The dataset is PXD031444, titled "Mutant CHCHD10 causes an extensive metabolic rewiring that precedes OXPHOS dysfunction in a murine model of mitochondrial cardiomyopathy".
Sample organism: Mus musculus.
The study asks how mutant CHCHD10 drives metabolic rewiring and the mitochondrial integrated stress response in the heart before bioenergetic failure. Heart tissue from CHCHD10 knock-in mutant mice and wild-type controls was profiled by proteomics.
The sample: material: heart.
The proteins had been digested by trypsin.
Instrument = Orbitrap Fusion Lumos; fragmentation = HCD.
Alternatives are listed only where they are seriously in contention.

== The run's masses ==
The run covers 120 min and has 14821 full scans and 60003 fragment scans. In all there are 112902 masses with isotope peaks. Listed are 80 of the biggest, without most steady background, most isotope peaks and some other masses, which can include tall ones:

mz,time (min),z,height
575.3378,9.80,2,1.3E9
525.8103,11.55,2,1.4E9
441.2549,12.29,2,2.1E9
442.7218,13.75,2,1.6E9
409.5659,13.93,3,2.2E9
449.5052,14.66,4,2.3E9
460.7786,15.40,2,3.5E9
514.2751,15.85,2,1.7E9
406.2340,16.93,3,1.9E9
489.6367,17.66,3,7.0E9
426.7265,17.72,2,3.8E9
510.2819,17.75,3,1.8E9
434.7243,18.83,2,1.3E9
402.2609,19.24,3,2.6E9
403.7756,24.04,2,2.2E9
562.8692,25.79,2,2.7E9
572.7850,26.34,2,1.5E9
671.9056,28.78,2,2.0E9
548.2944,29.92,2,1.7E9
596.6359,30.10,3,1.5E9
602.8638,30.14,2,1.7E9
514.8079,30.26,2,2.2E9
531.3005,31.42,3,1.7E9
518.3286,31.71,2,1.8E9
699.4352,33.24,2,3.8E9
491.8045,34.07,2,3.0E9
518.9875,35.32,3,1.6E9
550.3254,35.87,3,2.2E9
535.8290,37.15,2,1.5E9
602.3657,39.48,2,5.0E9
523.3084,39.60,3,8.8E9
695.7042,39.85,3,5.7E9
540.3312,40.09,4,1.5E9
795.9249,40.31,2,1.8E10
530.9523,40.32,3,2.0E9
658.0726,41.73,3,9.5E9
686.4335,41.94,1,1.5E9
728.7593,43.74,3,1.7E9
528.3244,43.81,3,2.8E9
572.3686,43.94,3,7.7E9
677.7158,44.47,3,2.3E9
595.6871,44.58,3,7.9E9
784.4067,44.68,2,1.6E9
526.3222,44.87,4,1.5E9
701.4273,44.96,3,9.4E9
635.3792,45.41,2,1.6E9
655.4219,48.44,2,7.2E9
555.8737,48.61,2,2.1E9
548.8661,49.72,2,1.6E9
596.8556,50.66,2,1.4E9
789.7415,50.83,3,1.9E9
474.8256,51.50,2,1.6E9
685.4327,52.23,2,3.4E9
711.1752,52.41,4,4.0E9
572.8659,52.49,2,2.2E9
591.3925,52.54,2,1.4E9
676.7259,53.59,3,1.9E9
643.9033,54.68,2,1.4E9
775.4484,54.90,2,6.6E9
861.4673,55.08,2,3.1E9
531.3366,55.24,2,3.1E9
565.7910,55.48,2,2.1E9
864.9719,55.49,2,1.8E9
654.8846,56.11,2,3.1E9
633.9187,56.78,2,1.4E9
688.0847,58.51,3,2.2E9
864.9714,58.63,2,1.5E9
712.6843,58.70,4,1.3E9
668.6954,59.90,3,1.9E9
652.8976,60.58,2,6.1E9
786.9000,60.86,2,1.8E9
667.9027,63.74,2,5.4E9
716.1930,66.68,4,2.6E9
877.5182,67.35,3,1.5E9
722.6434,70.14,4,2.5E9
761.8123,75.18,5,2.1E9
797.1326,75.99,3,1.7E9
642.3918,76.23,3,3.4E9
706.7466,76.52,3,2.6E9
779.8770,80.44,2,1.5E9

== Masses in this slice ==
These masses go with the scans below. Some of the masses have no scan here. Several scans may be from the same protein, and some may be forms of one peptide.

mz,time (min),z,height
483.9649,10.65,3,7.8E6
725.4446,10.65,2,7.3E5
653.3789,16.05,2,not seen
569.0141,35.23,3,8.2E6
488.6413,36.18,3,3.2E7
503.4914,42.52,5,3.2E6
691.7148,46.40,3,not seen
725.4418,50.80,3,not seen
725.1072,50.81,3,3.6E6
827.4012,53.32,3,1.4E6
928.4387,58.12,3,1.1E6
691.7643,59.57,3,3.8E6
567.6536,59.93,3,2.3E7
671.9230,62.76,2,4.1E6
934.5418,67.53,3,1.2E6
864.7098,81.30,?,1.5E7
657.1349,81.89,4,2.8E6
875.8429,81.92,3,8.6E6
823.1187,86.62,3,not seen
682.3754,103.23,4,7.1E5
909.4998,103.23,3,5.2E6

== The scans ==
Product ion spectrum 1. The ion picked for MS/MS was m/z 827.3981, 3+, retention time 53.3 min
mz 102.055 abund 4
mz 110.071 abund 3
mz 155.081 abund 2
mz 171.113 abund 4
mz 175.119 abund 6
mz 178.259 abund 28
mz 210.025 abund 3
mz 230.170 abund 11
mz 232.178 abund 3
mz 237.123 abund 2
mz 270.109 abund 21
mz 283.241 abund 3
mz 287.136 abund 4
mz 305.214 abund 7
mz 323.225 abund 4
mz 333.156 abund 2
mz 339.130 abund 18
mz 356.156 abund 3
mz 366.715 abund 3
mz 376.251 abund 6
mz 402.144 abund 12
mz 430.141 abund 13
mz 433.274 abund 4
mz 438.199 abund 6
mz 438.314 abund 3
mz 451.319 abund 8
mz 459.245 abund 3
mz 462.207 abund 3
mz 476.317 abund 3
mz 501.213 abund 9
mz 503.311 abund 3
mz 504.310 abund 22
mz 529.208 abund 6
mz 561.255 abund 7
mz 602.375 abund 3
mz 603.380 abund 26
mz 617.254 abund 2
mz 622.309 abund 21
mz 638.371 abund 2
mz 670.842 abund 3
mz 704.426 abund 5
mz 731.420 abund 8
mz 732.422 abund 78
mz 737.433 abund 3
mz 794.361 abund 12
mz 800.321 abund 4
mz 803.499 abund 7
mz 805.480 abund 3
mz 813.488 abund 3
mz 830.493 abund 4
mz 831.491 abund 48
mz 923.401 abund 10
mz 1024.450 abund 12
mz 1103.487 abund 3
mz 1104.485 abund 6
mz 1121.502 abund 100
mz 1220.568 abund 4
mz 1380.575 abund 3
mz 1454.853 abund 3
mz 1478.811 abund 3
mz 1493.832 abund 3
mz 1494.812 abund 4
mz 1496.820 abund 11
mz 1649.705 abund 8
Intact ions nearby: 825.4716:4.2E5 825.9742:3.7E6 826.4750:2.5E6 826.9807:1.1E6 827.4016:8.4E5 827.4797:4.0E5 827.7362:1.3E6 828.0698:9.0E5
Assigned peaks: 1121.502 (y9), 732.422 (b5), 831.491 (b6), 603.380 (b4), 504.310 (b3), 622.309 (y4), 270.109 (int PGD), 430.141 (int PGDC(cam)), 1024.450 (y8), 794.361 (y6), 923.401 (y7), 1649.705 (y14), 561.255 (y9²⁺), 803.499 (a6), 305.214 (intact tag), 1104.485 (y9-NH3), 376.251 (b1), 175.119 (y1), 529.208 (int PGDC(cam)V), 704.426 (a5), 171.113 (int AV), 1220.568 (y10), 433.274 (b2), 102.055 (imm E), 110.071 (imm H), 1103.487 (y9-H2O), 462.207 (y7²⁺), 459.245 (y3), 813.488 (b6-H2O), 476.317 (a3), 155.081 (int PG)
Assignment: (tmtpro)-AGAVEVPGDC(cam)VPTEGDYHFR (99%)

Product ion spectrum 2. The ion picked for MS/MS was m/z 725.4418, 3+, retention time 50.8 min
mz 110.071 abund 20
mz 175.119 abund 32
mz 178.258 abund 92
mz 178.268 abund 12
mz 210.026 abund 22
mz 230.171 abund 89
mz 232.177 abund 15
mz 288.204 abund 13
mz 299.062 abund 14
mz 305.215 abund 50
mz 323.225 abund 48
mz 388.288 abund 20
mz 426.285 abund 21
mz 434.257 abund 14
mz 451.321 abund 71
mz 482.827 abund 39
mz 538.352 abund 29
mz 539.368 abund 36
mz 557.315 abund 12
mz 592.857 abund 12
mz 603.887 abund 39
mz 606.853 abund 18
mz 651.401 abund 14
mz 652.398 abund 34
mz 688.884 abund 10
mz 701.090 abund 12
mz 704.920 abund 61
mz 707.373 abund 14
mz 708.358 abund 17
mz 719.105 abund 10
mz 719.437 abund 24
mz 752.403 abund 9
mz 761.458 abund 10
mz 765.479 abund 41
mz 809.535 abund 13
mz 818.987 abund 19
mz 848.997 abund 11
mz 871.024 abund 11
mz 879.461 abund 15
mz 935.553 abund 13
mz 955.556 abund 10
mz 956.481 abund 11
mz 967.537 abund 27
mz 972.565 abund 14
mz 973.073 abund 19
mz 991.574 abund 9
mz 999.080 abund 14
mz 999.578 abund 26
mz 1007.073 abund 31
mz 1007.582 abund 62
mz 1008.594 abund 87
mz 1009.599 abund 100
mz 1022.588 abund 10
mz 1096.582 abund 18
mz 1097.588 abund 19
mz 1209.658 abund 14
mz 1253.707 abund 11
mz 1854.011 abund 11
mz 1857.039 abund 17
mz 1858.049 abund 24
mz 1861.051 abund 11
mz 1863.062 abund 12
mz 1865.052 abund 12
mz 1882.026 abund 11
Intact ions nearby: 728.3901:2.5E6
Assigned peaks: 451.321 (y1), 704.920 (b7²⁺), 305.215 (intact tag), 765.479 (y4), 482.827 (b3²⁺), 603.887 (b5²⁺), 539.368 (b4²⁺), 652.398 (y3), 538.352 (y2), 967.537 (y6), 719.437 (parent-NH3³⁺), 426.285 (b2²⁺), 1097.588 (y7 isotope), 1096.582 (y7), 1209.658 (y8), 719.105 (parent-H2O³⁺), 761.458 (b8²⁺)
Assignment: (tmtpro)-NK(tmtpro)LIESDLNSK(tmtpro) with an M+1 precursor (99%)

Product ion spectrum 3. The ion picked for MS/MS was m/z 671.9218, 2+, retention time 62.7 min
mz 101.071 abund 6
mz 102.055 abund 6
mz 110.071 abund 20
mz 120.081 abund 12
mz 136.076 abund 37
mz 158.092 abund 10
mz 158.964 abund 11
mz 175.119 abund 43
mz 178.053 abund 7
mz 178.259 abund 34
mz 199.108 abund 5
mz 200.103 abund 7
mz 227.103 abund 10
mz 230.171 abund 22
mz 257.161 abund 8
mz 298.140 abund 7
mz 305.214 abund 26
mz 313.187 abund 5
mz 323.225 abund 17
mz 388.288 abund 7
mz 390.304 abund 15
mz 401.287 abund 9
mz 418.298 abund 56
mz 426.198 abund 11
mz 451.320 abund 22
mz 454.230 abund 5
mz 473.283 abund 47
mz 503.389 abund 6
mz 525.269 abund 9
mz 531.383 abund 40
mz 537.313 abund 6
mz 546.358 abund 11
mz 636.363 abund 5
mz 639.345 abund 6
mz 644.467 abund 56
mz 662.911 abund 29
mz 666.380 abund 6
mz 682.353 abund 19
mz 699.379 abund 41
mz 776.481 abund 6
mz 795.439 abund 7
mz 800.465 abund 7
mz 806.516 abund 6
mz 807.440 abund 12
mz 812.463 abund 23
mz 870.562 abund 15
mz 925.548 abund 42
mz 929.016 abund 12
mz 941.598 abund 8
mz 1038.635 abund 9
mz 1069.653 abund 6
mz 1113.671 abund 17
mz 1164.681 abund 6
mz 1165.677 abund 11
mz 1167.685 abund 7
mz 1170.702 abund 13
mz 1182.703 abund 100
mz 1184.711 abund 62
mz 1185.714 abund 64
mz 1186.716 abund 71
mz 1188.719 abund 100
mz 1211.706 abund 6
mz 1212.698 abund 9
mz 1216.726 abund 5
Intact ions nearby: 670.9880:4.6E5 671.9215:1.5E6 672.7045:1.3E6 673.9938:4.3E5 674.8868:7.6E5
Assigned peaks: 418.298 (b1), 644.467 (b3), 473.283 (y4), 175.119 (y1), 925.548 (y8), 699.379 (y6), 531.383 (b2), 662.911 (parent-H2O²⁺), 305.214 (intact tag), 812.463 (y7), 682.353 (y6-NH3), 390.304 (a1), 870.562 (b5), 426.198 (int PEAQ), 158.092 (y1-NH3), 525.269 (int PEAQV), 941.598 (b6), 257.161 (y2-NH3), 298.140 (int PEA), 795.439 (y7-NH3), 101.071 (imm Q), 503.389 (a2), 1069.653 (b7), 102.055 (imm E)
Assignment: (tmtpro)-LILPEAQVR (99%)

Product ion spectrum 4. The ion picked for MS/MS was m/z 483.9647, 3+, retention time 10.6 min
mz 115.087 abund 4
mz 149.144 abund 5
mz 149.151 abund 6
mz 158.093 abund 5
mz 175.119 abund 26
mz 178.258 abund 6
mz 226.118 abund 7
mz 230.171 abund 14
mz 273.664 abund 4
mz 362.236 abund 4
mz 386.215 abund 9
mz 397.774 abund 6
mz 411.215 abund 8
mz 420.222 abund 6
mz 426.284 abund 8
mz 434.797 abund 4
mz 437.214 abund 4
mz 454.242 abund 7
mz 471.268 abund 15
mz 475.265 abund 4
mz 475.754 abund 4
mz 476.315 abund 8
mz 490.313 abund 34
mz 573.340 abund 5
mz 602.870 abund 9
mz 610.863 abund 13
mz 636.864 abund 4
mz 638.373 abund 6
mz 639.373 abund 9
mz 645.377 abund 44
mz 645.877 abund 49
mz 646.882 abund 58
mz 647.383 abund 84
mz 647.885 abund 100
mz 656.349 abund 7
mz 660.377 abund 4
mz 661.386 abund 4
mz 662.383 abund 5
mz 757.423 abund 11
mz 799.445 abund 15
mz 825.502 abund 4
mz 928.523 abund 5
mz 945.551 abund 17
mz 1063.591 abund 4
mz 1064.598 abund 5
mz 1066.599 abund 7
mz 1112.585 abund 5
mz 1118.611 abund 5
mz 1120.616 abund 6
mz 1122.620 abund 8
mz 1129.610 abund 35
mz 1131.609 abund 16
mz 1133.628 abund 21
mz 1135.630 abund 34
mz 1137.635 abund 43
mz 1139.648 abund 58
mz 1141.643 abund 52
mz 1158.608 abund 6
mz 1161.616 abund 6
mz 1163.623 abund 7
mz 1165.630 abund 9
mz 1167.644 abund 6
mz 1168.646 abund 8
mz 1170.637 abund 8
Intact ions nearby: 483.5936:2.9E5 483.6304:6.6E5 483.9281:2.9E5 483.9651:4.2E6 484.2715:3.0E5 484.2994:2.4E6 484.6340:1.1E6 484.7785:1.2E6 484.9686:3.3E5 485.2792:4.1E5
Assigned peaks: 490.313 (b4²⁺), 175.119 (y1), 471.268 (y4), 602.870 (b6²⁺), 426.284 (b3²⁺), 656.349 (y6), 454.242 (y4-NH3), 397.774 (b2²⁺), 158.093 (y1-NH3), 362.236 (b1)
Assignment: (tmtpro)-GK(tmtpro)GQPQAR (90%)

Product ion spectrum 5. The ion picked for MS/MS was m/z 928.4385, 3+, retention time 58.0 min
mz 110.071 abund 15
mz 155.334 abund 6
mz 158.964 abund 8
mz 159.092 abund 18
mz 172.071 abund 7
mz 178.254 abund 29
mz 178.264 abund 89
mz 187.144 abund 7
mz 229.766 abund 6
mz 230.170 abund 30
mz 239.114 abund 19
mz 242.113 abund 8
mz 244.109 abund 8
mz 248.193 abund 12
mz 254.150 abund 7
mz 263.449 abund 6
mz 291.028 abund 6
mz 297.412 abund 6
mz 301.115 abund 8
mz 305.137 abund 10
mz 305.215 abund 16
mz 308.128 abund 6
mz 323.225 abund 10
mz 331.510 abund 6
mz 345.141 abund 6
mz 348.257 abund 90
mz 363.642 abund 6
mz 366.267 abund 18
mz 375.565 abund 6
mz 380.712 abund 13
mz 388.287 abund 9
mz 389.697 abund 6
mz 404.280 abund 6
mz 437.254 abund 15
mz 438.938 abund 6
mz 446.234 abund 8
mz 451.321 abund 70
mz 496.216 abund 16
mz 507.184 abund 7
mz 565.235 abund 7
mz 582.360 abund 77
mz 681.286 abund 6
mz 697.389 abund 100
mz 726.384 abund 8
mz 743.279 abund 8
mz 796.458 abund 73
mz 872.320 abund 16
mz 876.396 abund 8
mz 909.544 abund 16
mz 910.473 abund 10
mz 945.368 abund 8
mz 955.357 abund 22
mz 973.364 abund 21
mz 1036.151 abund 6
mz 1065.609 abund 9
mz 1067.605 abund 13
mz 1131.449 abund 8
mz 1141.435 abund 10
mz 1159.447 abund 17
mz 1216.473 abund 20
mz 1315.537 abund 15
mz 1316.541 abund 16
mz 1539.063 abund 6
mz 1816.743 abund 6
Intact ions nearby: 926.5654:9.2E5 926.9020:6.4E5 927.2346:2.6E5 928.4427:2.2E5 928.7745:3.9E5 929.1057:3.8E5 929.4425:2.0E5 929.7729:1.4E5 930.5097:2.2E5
Assigned peaks: 697.389 (y3), 582.360 (y2), 796.458 (y4), 451.321 (y1), 955.357 (b8-H2O), 973.364 (b8), 1216.473 (b10), 239.114 (b2), 159.092 (imm W), 1159.447 (b9), 1316.541 (b11 isotope), 909.544 (y5), 496.216 (b4), 305.215 (intact tag), 872.320 (b7), 110.071 (imm H), 1315.537 (b11), 1067.605 (y7), 1141.435 (b9-H2O), 301.115 (int NGE), 945.368 (a8), 1131.449 (a9), 743.279 (b6), 244.109 (int WG), 565.235 (b5-H2O), 172.071 (int NG), 345.141 (int QES)
Assignment: HTQESC(cam)ETWGVNGETGTLVDMK(tmtpro) (99%)

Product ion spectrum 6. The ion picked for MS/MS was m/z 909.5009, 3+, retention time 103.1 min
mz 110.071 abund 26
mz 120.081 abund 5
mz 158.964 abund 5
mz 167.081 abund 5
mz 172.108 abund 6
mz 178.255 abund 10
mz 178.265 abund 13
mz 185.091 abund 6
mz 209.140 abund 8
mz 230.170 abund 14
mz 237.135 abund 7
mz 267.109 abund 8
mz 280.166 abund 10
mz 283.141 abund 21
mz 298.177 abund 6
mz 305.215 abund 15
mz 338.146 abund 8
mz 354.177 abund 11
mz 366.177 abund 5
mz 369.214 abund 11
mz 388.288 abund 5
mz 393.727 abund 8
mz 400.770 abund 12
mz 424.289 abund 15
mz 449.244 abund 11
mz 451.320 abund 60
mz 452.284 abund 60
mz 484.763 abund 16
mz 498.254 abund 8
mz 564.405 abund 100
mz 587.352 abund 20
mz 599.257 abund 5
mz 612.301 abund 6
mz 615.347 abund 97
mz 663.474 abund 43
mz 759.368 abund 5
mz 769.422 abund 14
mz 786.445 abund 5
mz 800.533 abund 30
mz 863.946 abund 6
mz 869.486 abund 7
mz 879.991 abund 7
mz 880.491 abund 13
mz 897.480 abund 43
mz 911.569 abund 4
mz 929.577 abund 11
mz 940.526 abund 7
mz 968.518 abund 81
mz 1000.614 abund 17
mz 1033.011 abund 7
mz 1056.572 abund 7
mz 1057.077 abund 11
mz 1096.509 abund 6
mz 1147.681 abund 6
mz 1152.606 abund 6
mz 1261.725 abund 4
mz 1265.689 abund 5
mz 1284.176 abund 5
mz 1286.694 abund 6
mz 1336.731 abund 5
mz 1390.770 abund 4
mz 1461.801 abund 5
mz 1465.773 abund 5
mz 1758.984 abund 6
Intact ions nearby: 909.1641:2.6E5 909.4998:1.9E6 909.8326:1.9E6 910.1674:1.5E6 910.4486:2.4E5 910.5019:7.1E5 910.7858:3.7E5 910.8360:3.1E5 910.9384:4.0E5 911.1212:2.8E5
Assigned peaks: 564.405 (y2), 615.347 (b2), 968.518 (b6), 451.320 (y1), 452.284 (b1), 897.480 (b5), 663.474 (y3), 800.533 (y4), 110.071 (imm H), 283.141 (int PGQ), 587.352 (a2), 1000.614 (y6), 424.289 (a1), 305.215 (intact tag), 769.422 (b4), 880.491 (y13²⁺ isotope), 400.770 (y4²⁺), 1057.077 (y17²⁺ isotope), 354.177 (int PGQA), 929.577 (y5), 369.214 (int APSL), 280.166 (int PSL-H2O), 267.109 (int EH), 209.140 (int HV-CO), 498.254 (int PSLAE), 338.146 (int AEH), 237.135 (int HV), 1056.572 (y17²⁺), 869.486 (a5), 879.991 (y13²⁺), 940.526 (a6), 1152.606 (b8), 185.091 (int PS), 298.177 (int PSL), 1147.681 (y7), 612.301 (int PSLAEN), 1758.984 (y13), 1461.801 (y10), 1336.731 (b10), 167.081 (int PS-H2O), 1465.773 (b11), 366.177 (int EHV), 120.081 (imm F), 1265.689 (b9), 1261.725 (y8), 1390.770 (y9), 911.569 (y5-H2O)
Assignment: (tmtpro)-FYPGQAPSLAENFAEHVLK(tmtpro) (99%)

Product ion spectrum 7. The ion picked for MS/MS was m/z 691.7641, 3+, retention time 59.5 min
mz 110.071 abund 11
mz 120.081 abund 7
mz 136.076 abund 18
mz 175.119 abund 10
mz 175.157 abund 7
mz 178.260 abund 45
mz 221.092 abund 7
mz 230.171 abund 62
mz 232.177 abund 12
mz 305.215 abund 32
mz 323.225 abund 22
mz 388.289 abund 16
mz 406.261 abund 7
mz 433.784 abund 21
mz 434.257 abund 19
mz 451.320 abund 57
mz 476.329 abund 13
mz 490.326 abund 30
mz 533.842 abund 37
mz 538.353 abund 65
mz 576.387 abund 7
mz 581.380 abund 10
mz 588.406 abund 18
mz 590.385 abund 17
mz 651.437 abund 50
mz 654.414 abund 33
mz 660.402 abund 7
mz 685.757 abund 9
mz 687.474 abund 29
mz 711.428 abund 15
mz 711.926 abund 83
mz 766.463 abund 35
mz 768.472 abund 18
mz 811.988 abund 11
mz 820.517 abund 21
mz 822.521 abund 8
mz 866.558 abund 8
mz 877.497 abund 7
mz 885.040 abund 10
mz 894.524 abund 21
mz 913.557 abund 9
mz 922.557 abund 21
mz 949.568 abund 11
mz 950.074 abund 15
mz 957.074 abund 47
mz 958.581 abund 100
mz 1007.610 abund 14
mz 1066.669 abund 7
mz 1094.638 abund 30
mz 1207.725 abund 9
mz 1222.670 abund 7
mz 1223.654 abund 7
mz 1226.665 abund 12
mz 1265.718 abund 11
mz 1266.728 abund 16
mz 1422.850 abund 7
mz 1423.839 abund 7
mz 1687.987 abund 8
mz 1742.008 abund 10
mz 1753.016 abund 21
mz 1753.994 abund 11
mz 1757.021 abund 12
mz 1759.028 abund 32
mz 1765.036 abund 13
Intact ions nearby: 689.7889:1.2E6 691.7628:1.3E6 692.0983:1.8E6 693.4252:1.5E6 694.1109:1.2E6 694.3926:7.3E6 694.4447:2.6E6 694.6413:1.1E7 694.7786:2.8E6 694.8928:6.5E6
Assigned peaks: 711.926 (b7²⁺), 538.353 (y2), 451.320 (y1), 651.437 (y3), 533.842 (b4²⁺), 766.463 (y4), 654.414 (b6²⁺), 305.215 (intact tag), 490.326 (b3²⁺), 1094.638 (y7), 820.517 (y9²⁺), 433.784 (b2²⁺), 894.524 (y5), 434.257 (b1), 768.472 (b8²⁺), 590.385 (b5²⁺), 1007.610 (y6), 811.988 (b9²⁺), 581.380 (b5-H2O²⁺), 1207.725 (y8), 685.757 (parent-H2O³⁺), 866.558 (b2), 406.261 (a1), 877.497 (y5-NH3), 1422.850 (b7), 1066.669 (b4)
Assignment: (tmtpro)-EK(tmtpro)ISLQDLSK(tmtpro) (99%)

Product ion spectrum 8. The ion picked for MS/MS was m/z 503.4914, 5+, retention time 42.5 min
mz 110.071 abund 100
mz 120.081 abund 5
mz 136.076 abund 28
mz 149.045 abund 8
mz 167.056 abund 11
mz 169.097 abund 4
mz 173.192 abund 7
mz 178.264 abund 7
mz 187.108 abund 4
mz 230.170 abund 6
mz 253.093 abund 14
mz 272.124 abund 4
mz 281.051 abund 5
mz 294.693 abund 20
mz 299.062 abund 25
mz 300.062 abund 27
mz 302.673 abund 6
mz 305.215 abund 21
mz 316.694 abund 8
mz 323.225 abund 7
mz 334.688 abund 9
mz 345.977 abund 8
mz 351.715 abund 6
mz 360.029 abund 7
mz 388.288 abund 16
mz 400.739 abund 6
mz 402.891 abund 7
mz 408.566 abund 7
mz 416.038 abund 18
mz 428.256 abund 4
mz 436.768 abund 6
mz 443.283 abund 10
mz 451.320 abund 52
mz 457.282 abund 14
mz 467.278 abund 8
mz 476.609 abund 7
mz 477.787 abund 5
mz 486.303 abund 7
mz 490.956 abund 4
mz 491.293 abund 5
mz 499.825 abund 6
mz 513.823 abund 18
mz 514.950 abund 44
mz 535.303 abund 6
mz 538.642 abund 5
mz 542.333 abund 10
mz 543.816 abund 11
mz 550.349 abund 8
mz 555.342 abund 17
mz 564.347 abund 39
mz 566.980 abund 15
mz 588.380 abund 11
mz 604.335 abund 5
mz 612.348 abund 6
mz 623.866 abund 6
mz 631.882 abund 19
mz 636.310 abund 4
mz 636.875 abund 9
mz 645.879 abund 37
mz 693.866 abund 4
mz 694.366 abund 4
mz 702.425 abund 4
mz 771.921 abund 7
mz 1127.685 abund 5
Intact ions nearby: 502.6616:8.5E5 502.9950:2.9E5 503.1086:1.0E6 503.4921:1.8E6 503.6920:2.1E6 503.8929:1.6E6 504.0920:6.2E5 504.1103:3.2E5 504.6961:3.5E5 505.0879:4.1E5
Assigned peaks: 110.071 (imm H), 451.320 (y1), 514.950 (b11³⁺), 564.347 (b8²⁺), 645.879 (b9²⁺), 136.076 (imm Y), 305.215 (intact tag), 294.693 (y2²⁺), 513.823 (b7²⁺), 555.342 (b8-H2O²⁺), 566.980 (b13³⁺), 457.282 (b6²⁺), 253.093 (int HD), 588.380 (y2), 543.816 (y7²⁺), 636.875 (b9-H2O²⁺), 316.694 (b3²⁺), 408.566 (y8³⁺), 476.609 (b10³⁺), 486.303 (y6²⁺), 771.921 (b11²⁺), 351.715 (y3²⁺), 612.348 (y8²⁺), 535.303 (y7-NH3²⁺), 436.768 (y5²⁺), 400.739 (b5²⁺), 1127.685 (b8), 477.787 (y6-NH3²⁺), 272.124 (int DVG), 702.425 (y3), 428.256 (y5-NH3²⁺), 169.097 (int PA)
Assignment: (tmtpro)-GNRPAILTYHDVGLNHK(tmtpro) (99%)

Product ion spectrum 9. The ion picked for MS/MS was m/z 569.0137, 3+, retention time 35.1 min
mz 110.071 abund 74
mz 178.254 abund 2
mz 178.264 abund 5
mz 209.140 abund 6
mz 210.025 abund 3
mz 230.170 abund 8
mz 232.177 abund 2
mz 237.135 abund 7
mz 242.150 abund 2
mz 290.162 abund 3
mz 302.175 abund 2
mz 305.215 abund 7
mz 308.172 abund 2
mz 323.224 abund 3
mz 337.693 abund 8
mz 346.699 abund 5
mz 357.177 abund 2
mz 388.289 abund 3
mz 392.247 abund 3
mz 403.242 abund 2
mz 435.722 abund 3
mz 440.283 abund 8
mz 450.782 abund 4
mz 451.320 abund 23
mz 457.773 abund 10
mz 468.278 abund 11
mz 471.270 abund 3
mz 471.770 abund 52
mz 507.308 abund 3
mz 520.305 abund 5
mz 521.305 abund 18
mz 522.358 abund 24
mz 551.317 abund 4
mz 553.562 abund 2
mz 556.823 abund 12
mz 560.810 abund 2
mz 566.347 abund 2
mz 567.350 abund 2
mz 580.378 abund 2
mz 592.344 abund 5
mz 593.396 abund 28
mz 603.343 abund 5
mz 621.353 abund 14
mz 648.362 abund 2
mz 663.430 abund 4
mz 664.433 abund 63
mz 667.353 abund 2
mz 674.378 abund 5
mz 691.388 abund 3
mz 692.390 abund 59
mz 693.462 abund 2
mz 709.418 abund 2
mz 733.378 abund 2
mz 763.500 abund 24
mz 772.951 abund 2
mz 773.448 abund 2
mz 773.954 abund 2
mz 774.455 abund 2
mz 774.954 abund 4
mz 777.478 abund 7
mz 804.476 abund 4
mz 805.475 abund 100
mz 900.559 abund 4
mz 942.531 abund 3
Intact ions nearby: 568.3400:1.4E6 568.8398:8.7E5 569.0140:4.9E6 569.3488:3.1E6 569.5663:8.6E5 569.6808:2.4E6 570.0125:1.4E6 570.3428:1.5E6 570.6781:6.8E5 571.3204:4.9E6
Assigned peaks: 805.475 (b6), 110.071 (imm H), 664.433 (y4), 692.390 (b5), 471.770 (b7²⁺), 593.396 (y3), 522.358 (y2), 763.500 (y5), 451.320 (y1), 521.305 (b8²⁺), 621.353 (b4), 556.823 (b9²⁺), 305.215 (intact tag), 777.478 (a6), 237.135 (int HV), 209.140 (int HV-CO), 592.344 (b10²⁺), 520.305 (b3), 603.343 (b4-H2O), 674.378 (b5-H2O), 450.782 (y6²⁺), 900.559 (y6), 942.531 (b7), 392.247 (b1), 242.150 (int VAA), 308.172 (int HVA)
Assignment: (tmtpro)-SGATALHVAAAK(tmtpro) (99%)

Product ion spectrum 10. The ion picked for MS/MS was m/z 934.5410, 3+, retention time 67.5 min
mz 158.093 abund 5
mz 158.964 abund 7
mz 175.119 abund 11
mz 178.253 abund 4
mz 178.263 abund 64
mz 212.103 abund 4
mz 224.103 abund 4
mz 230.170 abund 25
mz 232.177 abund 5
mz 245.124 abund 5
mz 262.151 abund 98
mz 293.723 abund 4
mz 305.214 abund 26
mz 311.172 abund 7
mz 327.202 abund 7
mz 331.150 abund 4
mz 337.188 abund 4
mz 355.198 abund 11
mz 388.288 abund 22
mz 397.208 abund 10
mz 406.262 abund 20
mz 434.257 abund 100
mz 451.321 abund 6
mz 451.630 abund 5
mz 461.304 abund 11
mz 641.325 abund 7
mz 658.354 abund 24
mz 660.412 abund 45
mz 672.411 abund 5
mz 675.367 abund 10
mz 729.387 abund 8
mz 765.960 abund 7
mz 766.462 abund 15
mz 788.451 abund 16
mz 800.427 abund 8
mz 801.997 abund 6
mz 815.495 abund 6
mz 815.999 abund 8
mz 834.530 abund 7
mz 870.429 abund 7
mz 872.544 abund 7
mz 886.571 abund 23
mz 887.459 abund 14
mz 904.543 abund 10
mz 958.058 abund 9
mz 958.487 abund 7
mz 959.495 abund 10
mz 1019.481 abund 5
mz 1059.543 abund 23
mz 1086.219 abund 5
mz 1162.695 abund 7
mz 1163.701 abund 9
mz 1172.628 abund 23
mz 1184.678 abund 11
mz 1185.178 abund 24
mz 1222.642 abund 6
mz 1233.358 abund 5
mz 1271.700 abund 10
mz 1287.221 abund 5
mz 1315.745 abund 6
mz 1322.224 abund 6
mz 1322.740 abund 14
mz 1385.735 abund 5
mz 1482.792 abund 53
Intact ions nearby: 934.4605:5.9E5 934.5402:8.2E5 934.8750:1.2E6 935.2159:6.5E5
Assigned peaks: 434.257 (b1), 262.151 (y2), 1482.792 (y15), 660.412 (b7²⁺), 305.214 (intact tag), 658.354 (y6), 1185.178 (y21²⁺ isotope), 1172.628 (y12), 1059.543 (y11), 886.571 (int PGSIVK(tmtpro)), 406.262 (a1), 788.451 (b5), 887.459 (y9), 175.119 (y1), 1184.678 (y21²⁺), 355.198 (int PGSI), 1271.700 (y13), 675.367 (b4), 397.208 (int PLAD), 958.058 (y16²⁺), 729.387 (y7), 800.427 (y8), 815.999 (b10²⁺ isotope), 870.429 (y9-NH3), 641.325 (y6-NH3), 958.487 (y10), 311.172 (int PNV), 327.202 (int NVL), 765.960 (b9²⁺), 815.495 (b10²⁺), 245.124 (y2-NH3), 1385.735 (y14), 158.093 (y1-NH3), 212.103 (int PN)
Assignment: (tmtpro)-EPGSIVK(tmtpro)PNVLTASAAPLADSR (99%)

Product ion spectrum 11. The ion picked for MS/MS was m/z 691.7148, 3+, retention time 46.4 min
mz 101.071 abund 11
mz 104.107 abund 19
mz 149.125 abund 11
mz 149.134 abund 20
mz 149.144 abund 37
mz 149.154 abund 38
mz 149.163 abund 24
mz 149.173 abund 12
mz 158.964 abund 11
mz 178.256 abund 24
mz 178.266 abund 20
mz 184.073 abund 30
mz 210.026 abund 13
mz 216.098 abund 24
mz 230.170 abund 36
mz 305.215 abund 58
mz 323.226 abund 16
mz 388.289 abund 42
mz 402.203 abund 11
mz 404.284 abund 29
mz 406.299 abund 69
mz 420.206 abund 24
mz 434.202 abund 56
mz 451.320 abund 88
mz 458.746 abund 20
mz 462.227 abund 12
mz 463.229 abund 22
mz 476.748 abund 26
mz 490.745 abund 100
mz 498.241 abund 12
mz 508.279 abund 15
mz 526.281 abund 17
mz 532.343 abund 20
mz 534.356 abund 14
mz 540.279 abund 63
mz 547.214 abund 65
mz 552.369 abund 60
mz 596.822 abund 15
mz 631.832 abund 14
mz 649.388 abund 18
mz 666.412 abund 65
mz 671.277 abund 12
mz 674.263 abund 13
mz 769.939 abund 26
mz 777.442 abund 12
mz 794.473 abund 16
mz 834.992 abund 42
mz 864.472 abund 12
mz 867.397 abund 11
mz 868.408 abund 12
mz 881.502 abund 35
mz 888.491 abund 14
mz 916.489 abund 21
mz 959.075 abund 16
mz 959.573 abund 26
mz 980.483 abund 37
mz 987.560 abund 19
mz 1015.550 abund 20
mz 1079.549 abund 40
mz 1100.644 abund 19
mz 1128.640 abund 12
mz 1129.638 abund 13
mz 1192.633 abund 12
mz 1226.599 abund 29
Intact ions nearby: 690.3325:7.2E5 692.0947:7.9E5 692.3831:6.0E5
Assigned peaks: 490.745 (b8²⁺), 451.320 (y1), 666.412 (y3), 540.279 (b9²⁺), 552.369 (y2), 305.215 (intact tag), 434.202 (b7²⁺), 1079.549 (b9), 980.483 (b8), 881.502 (y5), 916.489 (b8-CH4SO), 1015.550 (b9-CH4SO), 649.388 (y3-NH3), 794.473 (y4), 596.822 (b10²⁺), 534.356 (y2-H2O), 1129.638 (b10-CH4SO isotope), 864.472 (y5-NH3), 671.277 (b5), 1128.640 (b10-CH4SO), 1192.633 (b10), 777.442 (y4-NH3), 101.071 (imm Q), 867.397 (b7)
Assignment: (ac)-MM(ox)GHRPVLVLSQNTK(tmtpro) (65%); else (ac)-M(ox)MGHRPVLVLSQNTK(tmtpro) (30%)
Positional isomers that this scan does not fully resolve.

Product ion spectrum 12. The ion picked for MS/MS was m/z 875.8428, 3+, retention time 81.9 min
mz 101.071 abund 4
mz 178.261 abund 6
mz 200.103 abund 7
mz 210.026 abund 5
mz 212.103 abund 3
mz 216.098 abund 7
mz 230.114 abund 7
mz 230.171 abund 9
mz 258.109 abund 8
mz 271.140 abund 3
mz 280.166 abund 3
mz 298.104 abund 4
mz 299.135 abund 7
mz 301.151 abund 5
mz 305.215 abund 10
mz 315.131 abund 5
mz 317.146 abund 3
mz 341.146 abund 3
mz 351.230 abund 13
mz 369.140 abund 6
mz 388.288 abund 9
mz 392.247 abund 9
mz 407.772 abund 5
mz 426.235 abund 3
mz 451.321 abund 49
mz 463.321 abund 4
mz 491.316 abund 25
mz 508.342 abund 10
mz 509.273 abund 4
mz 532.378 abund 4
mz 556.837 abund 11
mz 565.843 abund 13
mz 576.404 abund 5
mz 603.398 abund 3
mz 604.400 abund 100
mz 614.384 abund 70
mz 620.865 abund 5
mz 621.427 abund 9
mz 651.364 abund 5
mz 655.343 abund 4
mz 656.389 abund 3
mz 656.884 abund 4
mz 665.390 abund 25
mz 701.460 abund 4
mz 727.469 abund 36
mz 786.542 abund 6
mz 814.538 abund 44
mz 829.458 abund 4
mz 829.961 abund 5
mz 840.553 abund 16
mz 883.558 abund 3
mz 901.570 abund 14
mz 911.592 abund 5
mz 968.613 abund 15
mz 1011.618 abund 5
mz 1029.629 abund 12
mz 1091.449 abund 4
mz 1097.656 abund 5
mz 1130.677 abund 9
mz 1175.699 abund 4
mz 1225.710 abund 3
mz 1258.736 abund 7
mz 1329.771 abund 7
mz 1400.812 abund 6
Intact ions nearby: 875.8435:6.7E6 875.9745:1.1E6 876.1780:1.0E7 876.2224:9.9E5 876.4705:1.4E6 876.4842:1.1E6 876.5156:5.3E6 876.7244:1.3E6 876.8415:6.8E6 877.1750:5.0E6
Assigned peaks: 604.400 (b3), 614.384 (y2), 451.321 (y1), 814.538 (b5), 727.469 (y3), 491.316 (b2), 840.553 (y4), 968.613 (y6), 901.570 (b6), 1029.629 (b7), 305.215 (intact tag), 392.247 (b1), 1130.677 (b8), 258.109 (int QE), 216.098 (int SQ), 230.114 (int QT), 200.103 (int QA), 1329.771 (b10), 299.135 (int SQT-H2O), 1258.736 (b9), 786.542 (a5), 1400.812 (b11), 301.151 (int TQA), 911.592 (y5), 315.131 (int QEG), 1097.656 (y7), 1011.618 (b7-H2O), 576.404 (a3), 655.343 (int PISQTQ), 701.460 (b4), 463.321 (a2), 101.071 (imm Q), 426.235 (int PISQ), 317.146 (int SQT), 212.103 (int QT-H2O), 271.140 (int QAA), 1225.710 (y8), 883.558 (b6-H2O)
Assignment: (tmtpro)-SVLPISQTQAAQEGALLYK(tmtpro) (99%)

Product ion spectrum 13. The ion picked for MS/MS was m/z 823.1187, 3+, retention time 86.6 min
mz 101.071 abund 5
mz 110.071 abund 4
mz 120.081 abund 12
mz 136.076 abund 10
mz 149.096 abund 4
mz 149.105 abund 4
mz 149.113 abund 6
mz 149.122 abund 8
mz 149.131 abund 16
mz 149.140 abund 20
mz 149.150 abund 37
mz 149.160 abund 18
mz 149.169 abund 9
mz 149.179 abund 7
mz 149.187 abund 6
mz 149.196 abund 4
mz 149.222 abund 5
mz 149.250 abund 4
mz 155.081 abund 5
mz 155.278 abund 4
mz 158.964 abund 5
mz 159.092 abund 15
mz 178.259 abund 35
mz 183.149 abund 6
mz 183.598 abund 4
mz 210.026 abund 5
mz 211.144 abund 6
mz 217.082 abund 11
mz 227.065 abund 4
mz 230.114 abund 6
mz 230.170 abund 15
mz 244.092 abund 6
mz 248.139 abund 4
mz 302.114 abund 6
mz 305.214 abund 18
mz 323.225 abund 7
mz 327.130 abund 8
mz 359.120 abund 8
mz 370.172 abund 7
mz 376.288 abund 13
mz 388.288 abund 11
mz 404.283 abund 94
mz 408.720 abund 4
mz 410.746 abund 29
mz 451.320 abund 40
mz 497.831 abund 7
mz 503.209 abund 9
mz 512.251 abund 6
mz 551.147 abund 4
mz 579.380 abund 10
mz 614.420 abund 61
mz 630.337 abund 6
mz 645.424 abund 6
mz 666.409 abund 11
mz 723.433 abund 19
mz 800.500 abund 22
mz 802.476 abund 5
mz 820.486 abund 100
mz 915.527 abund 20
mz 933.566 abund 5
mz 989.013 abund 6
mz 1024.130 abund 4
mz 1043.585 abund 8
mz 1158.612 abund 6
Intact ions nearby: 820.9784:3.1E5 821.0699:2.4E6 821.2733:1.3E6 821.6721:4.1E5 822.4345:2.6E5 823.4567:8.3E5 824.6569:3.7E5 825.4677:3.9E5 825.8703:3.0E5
Assigned peaks: 820.486 (y5), 404.283 (b1), 614.420 (b3), 451.320 (y1), 410.746 (y5²⁺), 800.500 (b4), 915.527 (b5), 723.433 (y4), 305.214 (intact tag), 159.092 (imm W), 376.288 (a1), 120.081 (imm F), 217.082 (int DT), 666.409 (y3), 579.380 (y2), 359.120 (int DQD), 1043.585 (b6), 370.172 (int PGSQ), 183.149 (int PI-CO), 1158.612 (b7), 211.144 (int PI), 244.092 (int DQ), 230.114 (int TQ), 302.114 (int WD), 512.251 (int PIWD), 802.476 (y5-H2O), 155.081 (int PG), 933.566 (y6), 101.071 (imm Q)
Assignment: (tmtpro)-VPIWDQDTQFLPGSQK(tmtpro) (99%)

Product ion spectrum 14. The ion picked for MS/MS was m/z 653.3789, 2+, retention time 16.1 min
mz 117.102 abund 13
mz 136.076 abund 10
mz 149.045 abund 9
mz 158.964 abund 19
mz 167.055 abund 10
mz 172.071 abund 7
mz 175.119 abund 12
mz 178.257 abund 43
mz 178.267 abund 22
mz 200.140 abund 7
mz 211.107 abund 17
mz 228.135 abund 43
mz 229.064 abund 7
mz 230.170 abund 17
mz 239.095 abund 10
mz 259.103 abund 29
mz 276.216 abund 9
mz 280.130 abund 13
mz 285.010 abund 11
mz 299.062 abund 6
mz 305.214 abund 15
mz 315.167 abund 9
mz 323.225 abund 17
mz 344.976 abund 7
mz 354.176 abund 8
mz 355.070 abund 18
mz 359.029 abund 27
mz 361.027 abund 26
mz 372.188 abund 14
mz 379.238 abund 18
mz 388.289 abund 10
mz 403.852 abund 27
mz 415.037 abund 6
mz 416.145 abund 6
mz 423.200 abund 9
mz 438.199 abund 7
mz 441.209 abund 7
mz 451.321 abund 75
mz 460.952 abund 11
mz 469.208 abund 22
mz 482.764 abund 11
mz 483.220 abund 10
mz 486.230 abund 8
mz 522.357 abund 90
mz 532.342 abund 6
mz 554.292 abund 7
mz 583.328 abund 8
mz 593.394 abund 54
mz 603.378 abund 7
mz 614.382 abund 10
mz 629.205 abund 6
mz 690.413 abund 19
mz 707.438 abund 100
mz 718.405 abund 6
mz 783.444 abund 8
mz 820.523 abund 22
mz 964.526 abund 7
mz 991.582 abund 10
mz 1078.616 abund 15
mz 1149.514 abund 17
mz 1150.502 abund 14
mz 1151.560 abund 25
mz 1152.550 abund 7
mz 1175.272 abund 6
Assigned peaks: 707.438 (y4), 522.357 (y2), 451.321 (y1), 593.394 (y3), 228.135 (b2), 259.103 (int SGN), 469.208 (b5-NH3), 820.523 (y5), 690.413 (y4-NH3), 211.107 (b2-NH3), 305.214 (intact tag), 1078.616 (y8), 372.188 (b4), 991.582 (y7), 315.167 (b3), 486.230 (b5), 354.176 (b4-H2O), 200.140 (a2), 172.071 (int GN)
Assignment: VQSGNINAAK(tmtpro) (99%)

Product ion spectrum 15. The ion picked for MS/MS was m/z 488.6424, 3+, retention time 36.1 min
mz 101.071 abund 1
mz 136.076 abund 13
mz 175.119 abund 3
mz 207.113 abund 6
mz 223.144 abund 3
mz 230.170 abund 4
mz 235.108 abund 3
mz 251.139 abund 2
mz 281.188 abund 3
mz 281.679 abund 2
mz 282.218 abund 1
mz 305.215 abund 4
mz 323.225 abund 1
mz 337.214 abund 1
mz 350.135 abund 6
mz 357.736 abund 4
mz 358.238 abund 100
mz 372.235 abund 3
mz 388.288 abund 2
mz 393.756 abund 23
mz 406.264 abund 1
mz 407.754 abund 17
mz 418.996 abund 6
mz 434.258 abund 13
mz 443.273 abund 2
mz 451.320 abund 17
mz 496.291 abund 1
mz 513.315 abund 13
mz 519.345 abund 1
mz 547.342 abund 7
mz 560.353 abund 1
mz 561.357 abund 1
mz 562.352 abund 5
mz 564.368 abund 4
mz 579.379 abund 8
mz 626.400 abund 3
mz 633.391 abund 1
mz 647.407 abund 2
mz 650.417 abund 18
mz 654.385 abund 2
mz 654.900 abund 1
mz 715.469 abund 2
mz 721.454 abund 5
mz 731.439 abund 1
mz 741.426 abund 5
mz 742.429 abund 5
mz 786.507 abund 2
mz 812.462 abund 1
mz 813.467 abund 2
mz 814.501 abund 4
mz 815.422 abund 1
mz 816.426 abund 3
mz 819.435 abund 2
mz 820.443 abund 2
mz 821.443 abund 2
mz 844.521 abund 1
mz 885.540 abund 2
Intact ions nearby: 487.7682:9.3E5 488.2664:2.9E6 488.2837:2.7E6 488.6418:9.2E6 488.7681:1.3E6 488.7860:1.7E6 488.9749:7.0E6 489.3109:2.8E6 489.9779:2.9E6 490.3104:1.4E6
Assigned peaks: 650.417 (y3), 451.320 (y1), 579.379 (y2), 562.352 (y2-NH3), 814.501 (b5), 305.215 (intact tag), 786.507 (a5), 281.679 (y2-NH3²⁺), 885.540 (b6), 519.345 (b2), 633.391 (y3-NH3), 101.071 (imm Q)
Assignment: (tmtpro)-ITPTPAQK(tmtpro) (95%)

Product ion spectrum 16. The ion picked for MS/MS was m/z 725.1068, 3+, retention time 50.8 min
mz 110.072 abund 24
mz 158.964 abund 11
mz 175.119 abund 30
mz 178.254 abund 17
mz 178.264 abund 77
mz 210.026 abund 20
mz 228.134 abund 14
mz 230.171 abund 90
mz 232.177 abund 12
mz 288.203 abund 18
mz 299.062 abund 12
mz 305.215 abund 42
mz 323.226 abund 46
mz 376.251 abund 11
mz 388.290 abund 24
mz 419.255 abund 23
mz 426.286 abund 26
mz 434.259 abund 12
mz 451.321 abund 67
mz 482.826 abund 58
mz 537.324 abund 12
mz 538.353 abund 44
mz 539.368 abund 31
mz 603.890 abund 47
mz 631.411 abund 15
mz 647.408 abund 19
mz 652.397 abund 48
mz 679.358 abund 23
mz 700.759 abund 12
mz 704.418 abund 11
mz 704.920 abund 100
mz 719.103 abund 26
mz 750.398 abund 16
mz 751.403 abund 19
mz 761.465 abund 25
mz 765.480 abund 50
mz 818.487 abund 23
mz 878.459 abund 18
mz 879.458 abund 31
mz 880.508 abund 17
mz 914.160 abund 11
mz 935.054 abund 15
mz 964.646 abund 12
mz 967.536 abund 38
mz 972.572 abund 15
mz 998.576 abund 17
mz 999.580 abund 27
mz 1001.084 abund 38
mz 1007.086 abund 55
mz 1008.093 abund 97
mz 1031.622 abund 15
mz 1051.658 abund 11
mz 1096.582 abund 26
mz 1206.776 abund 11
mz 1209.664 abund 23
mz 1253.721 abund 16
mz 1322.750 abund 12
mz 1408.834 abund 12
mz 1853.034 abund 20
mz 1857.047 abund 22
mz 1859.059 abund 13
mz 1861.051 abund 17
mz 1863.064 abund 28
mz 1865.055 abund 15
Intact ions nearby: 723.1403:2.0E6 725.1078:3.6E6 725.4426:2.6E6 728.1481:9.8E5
Assigned peaks: 704.920 (b7²⁺), 451.321 (y1), 482.826 (b3²⁺), 765.480 (y4), 652.397 (y3), 603.890 (b5²⁺), 538.353 (y2), 305.215 (intact tag), 967.536 (y6), 539.368 (b4²⁺), 1096.582 (y7), 426.286 (b2²⁺), 719.103 (parent-H2O³⁺), 761.465 (b8²⁺), 1209.664 (y8), 818.487 (b9²⁺), 419.255 (b1), 647.408 (b6²⁺), 880.508 (y5), 228.134 (int LN), 1322.750 (y9), 1408.834 (b7), 964.646 (b3), 1206.776 (b5)
Assignment: (tmtpro)-NK(tmtpro)LIESDLNSK(tmtpro) (99%)

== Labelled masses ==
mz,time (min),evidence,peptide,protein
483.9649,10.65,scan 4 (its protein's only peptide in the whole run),(tmtpro)-GK(tmtpro)GQPQAR,Mrrf (rests on one peptide)
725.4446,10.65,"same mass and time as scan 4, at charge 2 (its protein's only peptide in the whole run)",(tmtpro)-GK(tmtpro)GQPQAR,Mrrf (rests on one peptide)
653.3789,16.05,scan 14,VQSGNINAAK(tmtpro),Cct3
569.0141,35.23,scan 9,(tmtpro)-SGATALHVAAAK(tmtpro),Ppp1r12b
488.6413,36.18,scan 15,(tmtpro)-ITPTPAQK(tmtpro),Ppp1r12c
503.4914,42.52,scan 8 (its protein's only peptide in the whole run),(tmtpro)-GNRPAILTYHDVGLNHK(tmtpro),Ndrg4 (rests on one peptide)
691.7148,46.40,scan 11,(ac)-MM(ox)GHRPVLVLSQNTK(tmtpro) (site uncertain),Cct3
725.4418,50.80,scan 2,(tmtpro)-NK(tmtpro)LIESDLNSK(tmtpro) with an M+1 precursor,Ppp1r12b
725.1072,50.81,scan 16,(tmtpro)-NK(tmtpro)LIESDLNSK(tmtpro),Ppp1r12b
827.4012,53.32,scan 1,(tmtpro)-AGAVEVPGDC(cam)VPTEGDYHFR,Obsl1
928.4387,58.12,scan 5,HTQESC(cam)ETWGVNGETGTLVDMK(tmtpro),Cct3
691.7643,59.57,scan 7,(tmtpro)-EK(tmtpro)ISLQDLSK(tmtpro),Ppp1r12c
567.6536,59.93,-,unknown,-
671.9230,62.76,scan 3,(tmtpro)-LILPEAQVR,Obsl1
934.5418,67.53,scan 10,(tmtpro)-EPGSIVK(tmtpro)PNVLTASAAPLADSR,Ppp1r12c
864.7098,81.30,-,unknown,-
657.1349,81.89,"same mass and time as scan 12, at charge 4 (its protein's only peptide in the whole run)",(tmtpro)-SVLPISQTQAAQEGALLYK(tmtpro),Epb42 (rests on one peptide)
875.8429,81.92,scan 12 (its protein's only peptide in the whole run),(tmtpro)-SVLPISQTQAAQEGALLYK(tmtpro),Epb42 (rests on one peptide)
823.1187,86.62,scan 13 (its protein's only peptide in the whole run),(tmtpro)-VPIWDQDTQFLPGSQK(tmtpro),Wdr74 (rests on one peptide)
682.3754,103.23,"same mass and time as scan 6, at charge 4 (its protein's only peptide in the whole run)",(tmtpro)-FYPGQAPSLAENFAEHVLK(tmtpro),Bcs1l (rests on one peptide)
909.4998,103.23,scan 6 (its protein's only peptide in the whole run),(tmtpro)-FYPGQAPSLAENFAEHVLK(tmtpro),Bcs1l (rests on one peptide)

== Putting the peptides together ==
- Scans 1 and 3: 2 peptides of Obscurin-like protein 1 (Obsl1, D3YYU8). These scans cover residues 572-591 and 773-781 of its 1804 residues.
- Scans 2, 9 and 16: 2 peptides of Protein phosphatase 1 regulatory subunit 12B (Ppp1r12b, Q8BG95). These scans cover residues 216-227 and 316-326 of its 976 residues.
- Scans 5, 11 and 14: 3 peptides of T-complex protein 1 subunit gamma (Cct3, P80318). These scans cover residues 1-15, 22-31 and 470-491 of its 545 residues.
- Scans 7, 10 and 15: 3 peptides of Protein phosphatase 1 regulatory subunit 12C (Ppp1r12c, Q3UMT1). These scans cover residues 356-365, 473-480 and 506-527 of its 782 residues.